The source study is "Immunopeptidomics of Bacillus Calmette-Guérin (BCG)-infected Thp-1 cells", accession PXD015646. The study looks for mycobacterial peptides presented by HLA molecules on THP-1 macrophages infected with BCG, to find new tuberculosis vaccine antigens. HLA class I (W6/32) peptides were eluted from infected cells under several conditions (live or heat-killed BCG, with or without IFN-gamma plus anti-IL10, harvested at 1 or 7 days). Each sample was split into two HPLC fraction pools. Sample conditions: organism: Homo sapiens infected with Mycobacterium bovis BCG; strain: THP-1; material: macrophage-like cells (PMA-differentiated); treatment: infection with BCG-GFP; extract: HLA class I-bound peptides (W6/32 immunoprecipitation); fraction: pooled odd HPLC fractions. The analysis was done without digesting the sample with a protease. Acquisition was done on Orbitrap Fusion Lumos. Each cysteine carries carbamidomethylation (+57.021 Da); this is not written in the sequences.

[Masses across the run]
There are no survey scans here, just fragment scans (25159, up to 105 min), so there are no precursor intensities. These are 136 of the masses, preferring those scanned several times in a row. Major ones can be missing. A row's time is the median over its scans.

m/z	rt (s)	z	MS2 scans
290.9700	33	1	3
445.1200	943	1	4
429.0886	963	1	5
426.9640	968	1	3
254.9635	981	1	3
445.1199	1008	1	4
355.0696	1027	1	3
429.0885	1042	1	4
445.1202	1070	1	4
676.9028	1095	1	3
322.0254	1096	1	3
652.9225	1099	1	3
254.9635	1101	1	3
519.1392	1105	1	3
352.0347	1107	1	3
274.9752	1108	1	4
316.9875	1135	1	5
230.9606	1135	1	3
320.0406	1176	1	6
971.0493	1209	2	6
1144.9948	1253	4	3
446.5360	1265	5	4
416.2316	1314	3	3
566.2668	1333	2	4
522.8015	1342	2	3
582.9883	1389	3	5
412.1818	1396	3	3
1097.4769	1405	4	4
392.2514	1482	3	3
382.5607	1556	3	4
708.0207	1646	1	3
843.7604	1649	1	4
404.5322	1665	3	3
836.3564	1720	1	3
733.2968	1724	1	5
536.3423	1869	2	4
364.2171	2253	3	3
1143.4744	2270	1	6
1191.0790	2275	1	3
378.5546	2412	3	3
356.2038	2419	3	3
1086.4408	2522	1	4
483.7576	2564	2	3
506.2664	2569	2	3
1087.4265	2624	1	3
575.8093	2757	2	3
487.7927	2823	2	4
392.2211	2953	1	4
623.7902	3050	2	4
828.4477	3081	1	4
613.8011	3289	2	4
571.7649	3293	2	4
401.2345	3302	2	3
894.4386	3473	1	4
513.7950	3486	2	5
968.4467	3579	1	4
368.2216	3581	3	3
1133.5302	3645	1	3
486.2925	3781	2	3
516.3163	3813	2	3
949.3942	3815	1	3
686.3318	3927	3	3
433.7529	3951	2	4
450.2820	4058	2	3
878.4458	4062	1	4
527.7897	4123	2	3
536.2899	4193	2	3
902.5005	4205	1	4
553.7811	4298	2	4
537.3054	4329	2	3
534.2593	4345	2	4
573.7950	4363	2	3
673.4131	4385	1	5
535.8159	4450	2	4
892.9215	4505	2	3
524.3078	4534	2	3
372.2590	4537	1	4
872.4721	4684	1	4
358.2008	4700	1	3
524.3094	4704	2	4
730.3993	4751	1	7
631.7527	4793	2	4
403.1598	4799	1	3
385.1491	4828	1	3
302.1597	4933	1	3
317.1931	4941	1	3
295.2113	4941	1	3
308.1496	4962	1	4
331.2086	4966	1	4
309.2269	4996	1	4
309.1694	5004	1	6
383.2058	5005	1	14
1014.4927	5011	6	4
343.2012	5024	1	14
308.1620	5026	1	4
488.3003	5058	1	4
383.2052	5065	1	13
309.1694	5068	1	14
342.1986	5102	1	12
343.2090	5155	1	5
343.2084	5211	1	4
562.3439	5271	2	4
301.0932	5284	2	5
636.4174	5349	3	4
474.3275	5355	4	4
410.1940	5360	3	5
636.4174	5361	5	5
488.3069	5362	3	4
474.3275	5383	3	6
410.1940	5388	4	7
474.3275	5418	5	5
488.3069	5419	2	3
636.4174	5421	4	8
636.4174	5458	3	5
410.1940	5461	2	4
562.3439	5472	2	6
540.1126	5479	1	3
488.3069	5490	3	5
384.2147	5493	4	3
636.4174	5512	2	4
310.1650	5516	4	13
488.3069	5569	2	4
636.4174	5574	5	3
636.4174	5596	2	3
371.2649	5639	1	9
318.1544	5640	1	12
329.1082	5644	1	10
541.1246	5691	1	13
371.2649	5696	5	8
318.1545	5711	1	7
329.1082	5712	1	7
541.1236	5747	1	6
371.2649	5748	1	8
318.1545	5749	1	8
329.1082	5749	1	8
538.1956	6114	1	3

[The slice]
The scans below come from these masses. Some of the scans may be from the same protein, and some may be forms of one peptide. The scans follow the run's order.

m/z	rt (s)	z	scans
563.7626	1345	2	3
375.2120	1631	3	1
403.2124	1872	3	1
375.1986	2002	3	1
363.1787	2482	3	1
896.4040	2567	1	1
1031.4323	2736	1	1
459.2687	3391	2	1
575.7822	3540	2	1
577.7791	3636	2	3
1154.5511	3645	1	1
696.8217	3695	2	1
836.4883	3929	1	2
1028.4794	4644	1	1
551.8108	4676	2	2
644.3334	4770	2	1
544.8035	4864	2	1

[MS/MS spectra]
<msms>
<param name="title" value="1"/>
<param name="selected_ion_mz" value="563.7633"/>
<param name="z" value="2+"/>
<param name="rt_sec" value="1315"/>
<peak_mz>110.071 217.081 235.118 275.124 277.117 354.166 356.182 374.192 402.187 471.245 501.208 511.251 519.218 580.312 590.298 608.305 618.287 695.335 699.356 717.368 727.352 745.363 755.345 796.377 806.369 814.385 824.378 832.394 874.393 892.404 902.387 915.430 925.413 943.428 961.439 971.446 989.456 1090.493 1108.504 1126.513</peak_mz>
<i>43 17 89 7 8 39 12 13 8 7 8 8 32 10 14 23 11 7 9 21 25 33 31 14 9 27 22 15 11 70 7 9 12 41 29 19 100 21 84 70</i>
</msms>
Ranked matches:
#1 HPHHVHSEF (99%)
From: Transcription factor PU.1 (SPI1, P17947, Homo sapiens)
Assignments:
immonium H 110.071
internal SE 217.081
b2 235.118
internal HH 275.124
y2-H2O 277.117
b3-H2O 354.166
internal HHV 374.192
internal PHHV 471.245
y4-H2O 501.208
internal HHVH 511.251
y4 519.218
a5 580.312
b5-H2O 590.298
b5 608.305
y5 618.287
internal PHHVHS 695.335
a6 717.368
b6-H2O 727.352
b6 745.363
y6 755.345
b7-H2O 814.385
b7 832.394
y7-H2O 874.393
y7 892.404
b8-H2O 943.428
b8 961.439
y8-H2O 971.446
y8 989.456
precursor 1126.513

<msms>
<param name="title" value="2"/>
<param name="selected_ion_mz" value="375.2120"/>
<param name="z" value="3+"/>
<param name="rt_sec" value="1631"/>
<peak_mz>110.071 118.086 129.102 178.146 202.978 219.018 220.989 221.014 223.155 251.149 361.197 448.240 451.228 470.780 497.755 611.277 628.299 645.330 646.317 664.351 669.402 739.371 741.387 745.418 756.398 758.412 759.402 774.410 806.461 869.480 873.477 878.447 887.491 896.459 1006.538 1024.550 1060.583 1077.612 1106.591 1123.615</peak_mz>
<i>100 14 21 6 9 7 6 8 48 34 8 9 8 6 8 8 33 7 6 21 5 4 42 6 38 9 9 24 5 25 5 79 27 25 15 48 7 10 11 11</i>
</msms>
Ranked matches:
#1 HLQERVDKV (99%)
From: Choline-phosphate cytidylyltransferase A (PCYT1A, P49585, Homo sapiens)
Assignments:
immonium H 110.071
y1 118.086
a2 223.155
b2 251.149
b3-H2O 361.197
b5 664.351
y6 745.418
y7 873.477
b7 878.447
b8 1006.538
precursor 1123.615

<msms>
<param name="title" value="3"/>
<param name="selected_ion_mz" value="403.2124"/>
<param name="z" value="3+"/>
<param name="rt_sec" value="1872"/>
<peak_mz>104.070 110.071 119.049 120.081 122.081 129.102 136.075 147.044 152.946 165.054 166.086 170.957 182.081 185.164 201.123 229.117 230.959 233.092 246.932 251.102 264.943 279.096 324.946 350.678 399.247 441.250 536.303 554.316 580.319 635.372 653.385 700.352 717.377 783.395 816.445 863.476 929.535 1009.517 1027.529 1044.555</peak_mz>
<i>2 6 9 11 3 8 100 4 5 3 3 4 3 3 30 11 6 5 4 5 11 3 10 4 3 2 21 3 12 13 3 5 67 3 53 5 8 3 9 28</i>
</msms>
Ranked matches:
#1 YDIVHRNKY (99%)
From: Dermatan-sulfate epimerase (DSE, Q9UL01, Homo sapiens)
Assignments:
immonium H 110.071
immonium Y 136.075
y1 182.081
internal DI-CO 201.123
internal DI 229.117
a2 251.102
b2 279.096
y5-NH3++ 350.678
internal RNK 399.247
internal HRNK 536.303
y4 580.319
y5-NH3 700.352
y5 717.377
y6 816.445
y7 929.535
b8-NH3 1009.517
y8-NH3 1027.529
y8 1044.555

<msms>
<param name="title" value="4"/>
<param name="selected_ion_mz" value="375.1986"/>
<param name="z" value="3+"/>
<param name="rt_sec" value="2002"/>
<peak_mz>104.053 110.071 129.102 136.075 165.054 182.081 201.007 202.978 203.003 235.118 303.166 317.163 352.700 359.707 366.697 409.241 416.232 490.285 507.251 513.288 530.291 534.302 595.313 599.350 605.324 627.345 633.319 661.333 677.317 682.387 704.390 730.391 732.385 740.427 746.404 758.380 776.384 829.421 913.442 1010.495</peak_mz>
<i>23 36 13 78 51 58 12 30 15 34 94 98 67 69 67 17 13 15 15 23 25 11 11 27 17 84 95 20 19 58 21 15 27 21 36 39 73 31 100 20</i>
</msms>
Ranked matches:
#1 LPHVRHMAY (99%)
From: Dual specificity protein kinase CLK3 (CLK3, P49761, Homo sapiens)
Assignments:
immonium M 104.053
immonium H 110.071
immonium Y 136.075
y1 182.081
internal PHVR 490.285
internal HVRH 530.291
internal PHVRH 627.345
y5 677.317
b6 740.427
internal PHVRHM 758.380
y6 776.384
y7 913.442
y8 1010.495

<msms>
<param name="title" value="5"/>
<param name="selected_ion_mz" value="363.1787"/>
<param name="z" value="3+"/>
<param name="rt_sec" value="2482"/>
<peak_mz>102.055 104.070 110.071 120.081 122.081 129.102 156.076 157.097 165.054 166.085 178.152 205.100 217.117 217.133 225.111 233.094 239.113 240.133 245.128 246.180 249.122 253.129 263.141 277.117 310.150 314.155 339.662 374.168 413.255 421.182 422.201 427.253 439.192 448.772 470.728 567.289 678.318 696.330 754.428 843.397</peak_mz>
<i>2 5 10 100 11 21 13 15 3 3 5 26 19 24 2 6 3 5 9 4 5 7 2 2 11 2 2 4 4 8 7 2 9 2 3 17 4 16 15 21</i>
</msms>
Ranked matches:
#1 FPFEKEGPH (99%)
From: Large ribosomal subunit protein mL40 (MRPL40, Q9NQ50, Homo sapiens)
Assignments:
immonium E 102.055
immonium H 110.071
immonium F 120.081
y1 156.076
a2 217.133
b2 245.128
internal FE-CO 249.122
y2 253.129
internal FE 277.117
y3 310.150
y8+++ 314.155
y6-H2O++ 339.662
internal PFE 374.168
y4-H2O 421.182
y7++ 422.201
y4 439.192
y8++ 470.728
y5 567.289
y6-H2O 678.318
y6 696.330
y7 843.397

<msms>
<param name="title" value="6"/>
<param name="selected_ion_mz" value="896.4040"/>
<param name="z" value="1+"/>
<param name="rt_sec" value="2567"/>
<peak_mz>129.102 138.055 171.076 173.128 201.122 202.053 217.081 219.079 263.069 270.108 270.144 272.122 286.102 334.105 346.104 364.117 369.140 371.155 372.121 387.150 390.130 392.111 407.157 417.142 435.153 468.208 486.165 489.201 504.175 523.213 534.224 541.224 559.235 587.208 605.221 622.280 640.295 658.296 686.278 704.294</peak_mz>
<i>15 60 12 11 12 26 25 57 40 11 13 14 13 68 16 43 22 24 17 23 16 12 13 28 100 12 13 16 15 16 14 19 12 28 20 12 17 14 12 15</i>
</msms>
Ranked matches:
#1 AM(ox)DTSTVGV (90%)
From: Protein transport protein Sec31A (SEC31A, O94979, Homo sapiens)
Assignments:
b2 219.079
b3-CH4SO 270.108
b3 334.105
internal M(ox)DT-H2O 346.104
internal M(ox)DT 364.117
b4-CH4SO 371.155
a4 407.157
b4-H2O 417.142
b4 435.153
b5-H2O 504.175
b6-CH4SO 559.235
b6-H2O 605.221
b7-H2O 704.294

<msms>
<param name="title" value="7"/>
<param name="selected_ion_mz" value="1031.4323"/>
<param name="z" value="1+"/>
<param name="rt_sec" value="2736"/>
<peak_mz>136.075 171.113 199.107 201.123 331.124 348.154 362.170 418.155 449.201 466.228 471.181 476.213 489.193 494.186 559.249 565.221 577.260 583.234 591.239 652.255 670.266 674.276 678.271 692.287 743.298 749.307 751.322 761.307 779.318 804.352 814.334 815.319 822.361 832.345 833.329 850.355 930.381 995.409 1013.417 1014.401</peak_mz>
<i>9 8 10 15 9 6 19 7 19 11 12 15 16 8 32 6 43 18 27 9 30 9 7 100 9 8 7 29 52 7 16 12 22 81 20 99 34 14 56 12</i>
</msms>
Ranked matches:
#1 TPYSQDSAY (99%)
From: Histone-lysine N-methyltransferase SETD1A (SETD1A, O15047, Homo sapiens)
Assignments:
immonium Y 136.075
a2 171.113
b2 199.107
internal SQD 331.124
internal PYS 348.154
b3 362.170
internal SQDS 418.155
b4 449.201
internal PYSQ 476.213
internal YSQD 494.186
b5-H2O 559.249
y5-H2O 565.221
b5 577.260
y5 583.234
internal PYSQD 591.239
y6-H2O 652.255
y6 670.266
b6-H2O 674.276
internal PYSQDS 678.271
b6 692.287
a7 751.322
b7-H2O 761.307
b7 779.318
y7-H2O 815.319
a8 822.361
b8-H2O 832.345
y7 833.329
b8 850.355
y8 930.381
precursor-H2O 1013.417
precursor-NH3 1014.401

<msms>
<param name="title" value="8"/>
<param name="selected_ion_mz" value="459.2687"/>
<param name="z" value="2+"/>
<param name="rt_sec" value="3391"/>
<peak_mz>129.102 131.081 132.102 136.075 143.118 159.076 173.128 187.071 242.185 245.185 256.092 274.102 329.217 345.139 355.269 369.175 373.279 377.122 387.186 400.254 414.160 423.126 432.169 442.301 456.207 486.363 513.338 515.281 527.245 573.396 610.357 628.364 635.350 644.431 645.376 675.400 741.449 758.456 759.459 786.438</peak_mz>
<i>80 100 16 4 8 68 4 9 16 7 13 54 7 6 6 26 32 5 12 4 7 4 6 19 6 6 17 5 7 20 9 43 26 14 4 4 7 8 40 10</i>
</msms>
Ranked matches:
#1 SADASIKIL (99%)
From: Cleavage stimulation factor subunit 1 (CSTF1, Q05048, Homo sapiens)
Assignments:
a2 131.081
y1 132.102
b2 159.076
internal AD 187.071
internal IK 242.185
y2 245.185
b3-H2O 256.092
b3 274.102
internal SIK 329.217
b4 345.139
y3-H2O 355.269
y3 373.279
internal DASI 387.186
internal ASIK 400.254
b5-H2O 414.160
b5 432.169
internal SIKI 442.301
y4 486.363
b6-H2O 527.245
y5 573.396
y6 644.431
y7-H2O 741.449
y7 759.459
b8 786.438

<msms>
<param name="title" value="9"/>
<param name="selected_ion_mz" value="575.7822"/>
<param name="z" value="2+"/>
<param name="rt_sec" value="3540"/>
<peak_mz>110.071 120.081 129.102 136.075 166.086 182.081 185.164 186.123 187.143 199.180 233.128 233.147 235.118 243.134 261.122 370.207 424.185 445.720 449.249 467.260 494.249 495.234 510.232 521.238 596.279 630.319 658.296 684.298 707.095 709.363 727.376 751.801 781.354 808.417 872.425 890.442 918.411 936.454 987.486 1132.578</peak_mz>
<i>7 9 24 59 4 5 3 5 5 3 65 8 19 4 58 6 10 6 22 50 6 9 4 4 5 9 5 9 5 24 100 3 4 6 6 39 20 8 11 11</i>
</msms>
Ranked matches:
#1 YPYPYPHTL (99%)
From: Large ribosomal subunit protein mL37 (MRPL37, Q9BZE1, Homo sapiens)
Assignments:
immonium H 110.071
immonium Y 136.075
a2 233.128
y2 233.147
internal PH 235.118
b2 261.122
y3 370.207
b3 424.185
y7++ 445.720
y4-H2O 449.249
y4 467.260
y8++ 494.249
internal PYPH 495.234
b8++ 510.232
b4 521.238
internal PYPHT 596.279
y5 630.319
b5 684.298
y6-H2O 709.363
y6 727.376
b6 781.354
y7-H2O 872.425
y7 890.442
b7 918.411
y8 987.486

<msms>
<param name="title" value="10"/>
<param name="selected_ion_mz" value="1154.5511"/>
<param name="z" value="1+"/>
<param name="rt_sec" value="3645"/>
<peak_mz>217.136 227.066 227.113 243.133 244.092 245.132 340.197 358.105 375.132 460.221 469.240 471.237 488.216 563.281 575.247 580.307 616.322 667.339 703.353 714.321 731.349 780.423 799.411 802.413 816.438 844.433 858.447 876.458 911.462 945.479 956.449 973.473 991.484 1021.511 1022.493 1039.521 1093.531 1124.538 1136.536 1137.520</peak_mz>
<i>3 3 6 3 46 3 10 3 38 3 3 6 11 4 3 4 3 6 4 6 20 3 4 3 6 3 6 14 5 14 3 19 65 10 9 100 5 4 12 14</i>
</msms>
Ranked matches:
#1 DQMISRIEY (99%)
From: Casein kinase I isoform delta (CSNK1D, P48730, Homo sapiens) (or a close relative)
Assignments:
internal MI-CO 217.136
internal IE 243.133
b2 244.092
internal MI 245.132
b3 375.132
a4 460.221
b4 488.216
y4-NH3 563.281
b5 575.247
y4 580.307
y5 667.339
a6 703.353
b6-NH3 714.321
b6 731.349
y6 780.423
a7 816.438
b7 844.433
y7 911.462
a8 945.479
b8-NH3 956.449
b8 973.473
y8-H2O 1021.511
y8-NH3 1022.493
y8 1039.521
precursor-H2O 1136.536
precursor-NH3 1137.520

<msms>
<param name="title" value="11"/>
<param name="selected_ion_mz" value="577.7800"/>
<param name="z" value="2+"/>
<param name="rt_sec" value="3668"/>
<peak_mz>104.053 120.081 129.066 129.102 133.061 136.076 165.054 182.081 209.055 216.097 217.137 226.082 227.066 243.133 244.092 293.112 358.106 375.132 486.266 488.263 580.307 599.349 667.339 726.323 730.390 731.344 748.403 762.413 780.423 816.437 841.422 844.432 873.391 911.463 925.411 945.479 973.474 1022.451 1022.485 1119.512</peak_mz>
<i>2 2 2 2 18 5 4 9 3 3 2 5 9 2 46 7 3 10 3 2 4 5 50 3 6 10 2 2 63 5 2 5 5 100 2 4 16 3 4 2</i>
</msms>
The same neutral mass as scan 10, in a different charge state and at about the same time. Recurring here: scan 10's b3, b6, b7, b8, y4, y5, y6 and y7.
Ranked matches:
#1 DQMISRIEY (99%)
From: Casein kinase I isoform delta (CSNK1D, P48730, Homo sapiens) (or a close relative)
Assignments:
immonium M 104.053
immonium Y 136.076
y1 182.081
a2 216.097
b2-H2O 226.082
b2-NH3 227.066
internal IE 243.133
b2 244.092
y2-H2O 293.112
b3-NH3 358.106
b3 375.132
internal SRIE 486.266
internal MISR 488.263
y4 580.307
y5 667.339
b6 731.344
y6-H2O 762.413
y6 780.423
a7 816.437
b7 844.432
y7 911.463
a8 945.479
b8 973.474
y8-NH3 1022.485

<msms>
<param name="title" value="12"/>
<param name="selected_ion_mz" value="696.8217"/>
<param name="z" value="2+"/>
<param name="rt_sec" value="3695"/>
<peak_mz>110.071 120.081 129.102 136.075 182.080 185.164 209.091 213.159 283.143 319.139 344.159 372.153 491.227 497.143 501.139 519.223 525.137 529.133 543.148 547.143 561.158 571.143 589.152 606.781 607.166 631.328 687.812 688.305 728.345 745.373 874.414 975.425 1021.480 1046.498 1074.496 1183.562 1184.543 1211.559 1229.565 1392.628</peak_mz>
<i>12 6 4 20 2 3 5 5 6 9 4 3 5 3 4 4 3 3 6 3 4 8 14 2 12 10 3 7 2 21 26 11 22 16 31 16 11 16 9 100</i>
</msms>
Ranked matches:
#1 (pyro)-QPYFENGRVHY (99%)
From: Rho GTPase-activating protein 32 (ARHGAP32, A7KAX9, Homo sapiens)
Assignments:
immonium H 110.071
immonium F 120.081
immonium Y 136.075
y1 182.080
b2 209.091
y2 319.139
a3 344.159
b3 372.153
a4 491.227
b4 519.223
y5 631.328
precursor-H2O++ 687.812
precursor-NH3++ 688.305
y6-NH3 728.345
y6 745.373
y7 874.414
b8 975.425
y8 1021.480
a9 1046.498
b9 1074.496
a10 1183.562
y9 1184.543
b10 1211.559
precursor 1392.628

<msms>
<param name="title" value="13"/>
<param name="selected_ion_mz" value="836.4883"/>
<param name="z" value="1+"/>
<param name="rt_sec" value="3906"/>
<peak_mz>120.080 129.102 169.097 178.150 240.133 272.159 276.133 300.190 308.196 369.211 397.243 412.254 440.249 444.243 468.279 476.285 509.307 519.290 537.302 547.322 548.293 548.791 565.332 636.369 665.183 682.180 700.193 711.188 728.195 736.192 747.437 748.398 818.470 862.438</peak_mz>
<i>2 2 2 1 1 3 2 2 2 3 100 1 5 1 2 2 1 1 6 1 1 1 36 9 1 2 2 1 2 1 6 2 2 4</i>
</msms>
Ranked matches:
#1 SLAPAPPLA (99%)
From: Helicase SRCAP (SRCAP, Q6ZRS2, Homo sapiens)
Assignments:
internal AP 169.097
internal APA 240.133
b3 272.159
y3 300.190
internal PPL 308.196
b4 369.211
y4 397.243
a5 412.254
b5 440.249
y5 468.279
internal PAPPL 476.285
a6 509.307
b6-H2O 519.290
b6 537.302
y6 565.332
y7 636.369
b8 747.437
precursor-H2O 818.470

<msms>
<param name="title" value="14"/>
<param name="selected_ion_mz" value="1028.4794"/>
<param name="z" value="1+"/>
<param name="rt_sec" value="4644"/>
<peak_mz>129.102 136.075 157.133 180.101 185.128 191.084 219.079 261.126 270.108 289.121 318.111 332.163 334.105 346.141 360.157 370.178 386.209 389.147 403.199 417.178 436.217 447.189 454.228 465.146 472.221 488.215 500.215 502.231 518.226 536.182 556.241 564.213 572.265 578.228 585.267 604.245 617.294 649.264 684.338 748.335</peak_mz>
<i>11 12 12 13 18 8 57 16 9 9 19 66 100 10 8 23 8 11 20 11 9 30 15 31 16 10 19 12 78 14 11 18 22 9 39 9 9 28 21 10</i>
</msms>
Ranked matches:
#1 ALM(ox)ADMVYV (99%)
From: U5 small nuclear ribonucleoprotein 200 kDa helicase (SNRNP200, O75643, Homo sapiens)
Assignments:
immonium Y 136.075
a2 157.133
b2 185.128
internal ADM 318.111
b3 332.163
internal M(ox)AD 334.105
internal DMV 346.141
b4 403.199
internal ADMV 417.178
internal LM(ox)AD 447.189
b5-CH4SO 454.228
internal M(ox)ADM 465.146
b5-H2O 500.215
b5 518.226
b6-CH4SO 585.267
b6 649.264
b7-CH4SO 684.338
b7 748.335

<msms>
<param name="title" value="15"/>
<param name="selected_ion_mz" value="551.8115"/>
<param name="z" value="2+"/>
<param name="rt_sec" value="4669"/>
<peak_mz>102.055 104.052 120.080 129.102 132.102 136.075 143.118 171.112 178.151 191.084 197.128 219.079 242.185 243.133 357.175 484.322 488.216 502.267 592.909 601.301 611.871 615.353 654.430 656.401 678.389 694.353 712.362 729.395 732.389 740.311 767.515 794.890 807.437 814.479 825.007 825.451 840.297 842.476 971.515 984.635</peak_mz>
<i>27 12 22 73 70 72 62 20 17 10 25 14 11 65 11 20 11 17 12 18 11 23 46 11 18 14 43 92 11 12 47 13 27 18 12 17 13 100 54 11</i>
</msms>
Ranked matches:
#1 KLMELNLEI (99%)
From: Protein furry homolog-like (FRYL, O94915, Homo sapiens)
Assignments:
immonium E 102.055
immonium M 104.052
y1 132.102
b2 242.185
y2-H2O 243.133
internal ELN 357.175
internal MELN 488.216
b4 502.267
b5 615.353
b6-NH3 712.362
b6 729.395
a7 814.479
b7-NH3 825.451
b7 842.476
b8 971.515

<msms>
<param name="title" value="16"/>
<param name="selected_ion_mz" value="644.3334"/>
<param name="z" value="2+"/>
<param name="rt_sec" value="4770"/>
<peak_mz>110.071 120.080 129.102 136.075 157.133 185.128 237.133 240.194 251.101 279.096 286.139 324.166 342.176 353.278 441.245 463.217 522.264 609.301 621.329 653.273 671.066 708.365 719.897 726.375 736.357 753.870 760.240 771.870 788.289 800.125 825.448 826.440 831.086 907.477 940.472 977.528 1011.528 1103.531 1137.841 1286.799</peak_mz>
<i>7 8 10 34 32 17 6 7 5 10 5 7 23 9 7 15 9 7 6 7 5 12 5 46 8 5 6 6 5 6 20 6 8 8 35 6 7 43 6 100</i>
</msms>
Ranked matches:
#1 ALYDVGDIVHSV (99%)
From: Lysine-specific demethylase 3A (KDM3A, Q9Y4C1, Homo sapiens)
Assignments:
immonium H 110.071
immonium Y 136.075
a2 157.133
b2 185.128
internal VH 237.133
internal YD-CO 251.101
internal YD 279.096
internal GDI 286.139
y3-H2O 324.166
y3 342.176
y4 441.245
b4 463.217
y7-H2O 708.365
y7 726.375
y8 825.448
y9 940.472
y10 1103.531

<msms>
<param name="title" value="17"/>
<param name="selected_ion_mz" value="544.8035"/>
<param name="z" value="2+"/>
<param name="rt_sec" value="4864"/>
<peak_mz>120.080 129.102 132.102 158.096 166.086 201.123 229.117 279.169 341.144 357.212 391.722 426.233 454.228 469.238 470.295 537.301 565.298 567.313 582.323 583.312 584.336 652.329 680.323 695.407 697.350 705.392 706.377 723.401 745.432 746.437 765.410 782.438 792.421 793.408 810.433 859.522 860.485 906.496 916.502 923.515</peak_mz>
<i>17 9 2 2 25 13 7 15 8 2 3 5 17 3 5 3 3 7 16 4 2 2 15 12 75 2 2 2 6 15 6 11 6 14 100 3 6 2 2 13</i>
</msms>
Ranked matches:
#1 DLKPENLLF (50%)
#2 DLKPENILF (50%)
From: Dual specificity protein kinase CLK2 (CLK2, P49760, Homo sapiens) (or a close relative)
Assignments (first sequence):
immonium F 120.080
y1 166.086
a2 201.123
b2 229.117
y2 279.169
internal PEN 341.144
b3 357.212
internal PENL 454.228
internal KPEN 469.238
b5-H2O 565.298
internal PENLL 567.313
b5 583.312
b6-NH3 680.323
b6 697.350
a7 782.438
b7-H2O 792.421
b7-NH3 793.408
b7 810.433
y7 860.485
b8-NH3 906.496
b8 923.515

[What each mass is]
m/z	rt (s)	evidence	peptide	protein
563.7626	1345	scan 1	HPHHVHSEF	SPI1
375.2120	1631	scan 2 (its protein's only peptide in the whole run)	HLQERVDKV	PCYT1A (rests on one peptide)
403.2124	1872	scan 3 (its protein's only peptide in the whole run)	YDIVHRNKY	DSE (rests on one peptide)
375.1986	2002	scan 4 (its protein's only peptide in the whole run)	LPHVRHMAY	CLK3 (rests on one peptide)
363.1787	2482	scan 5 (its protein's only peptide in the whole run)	FPFEKEGPH	MRPL40 (rests on one peptide)
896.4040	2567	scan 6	AM(ox)DTSTVGV	SEC31A
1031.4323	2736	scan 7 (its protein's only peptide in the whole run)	TPYSQDSAY	SETD1A (rests on one peptide)
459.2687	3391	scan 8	SADASIKIL	CSTF1
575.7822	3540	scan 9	YPYPYPHTL	MRPL37
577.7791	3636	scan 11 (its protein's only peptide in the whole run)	DQMISRIEY	CSNK1D (or a close relative) (rests on one peptide)
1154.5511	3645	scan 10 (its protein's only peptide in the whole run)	DQMISRIEY	CSNK1D (or a close relative) (rests on one peptide)
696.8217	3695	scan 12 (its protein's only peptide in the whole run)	(pyro)-QPYFENGRVHY	ARHGAP32 (rests on one peptide)
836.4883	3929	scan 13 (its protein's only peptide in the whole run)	SLAPAPPLA	SRCAP (rests on one peptide)
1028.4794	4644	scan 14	ALM(ox)ADMVYV	SNRNP200
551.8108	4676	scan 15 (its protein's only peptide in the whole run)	KLMELNLEI	FRYL (rests on one peptide)
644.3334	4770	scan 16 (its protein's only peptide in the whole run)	ALYDVGDIVHSV	KDM3A (rests on one peptide)
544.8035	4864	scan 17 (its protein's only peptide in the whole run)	DLKPENLLF (I or L uncertain)	CLK2 (or a close relative) (rests on one peptide)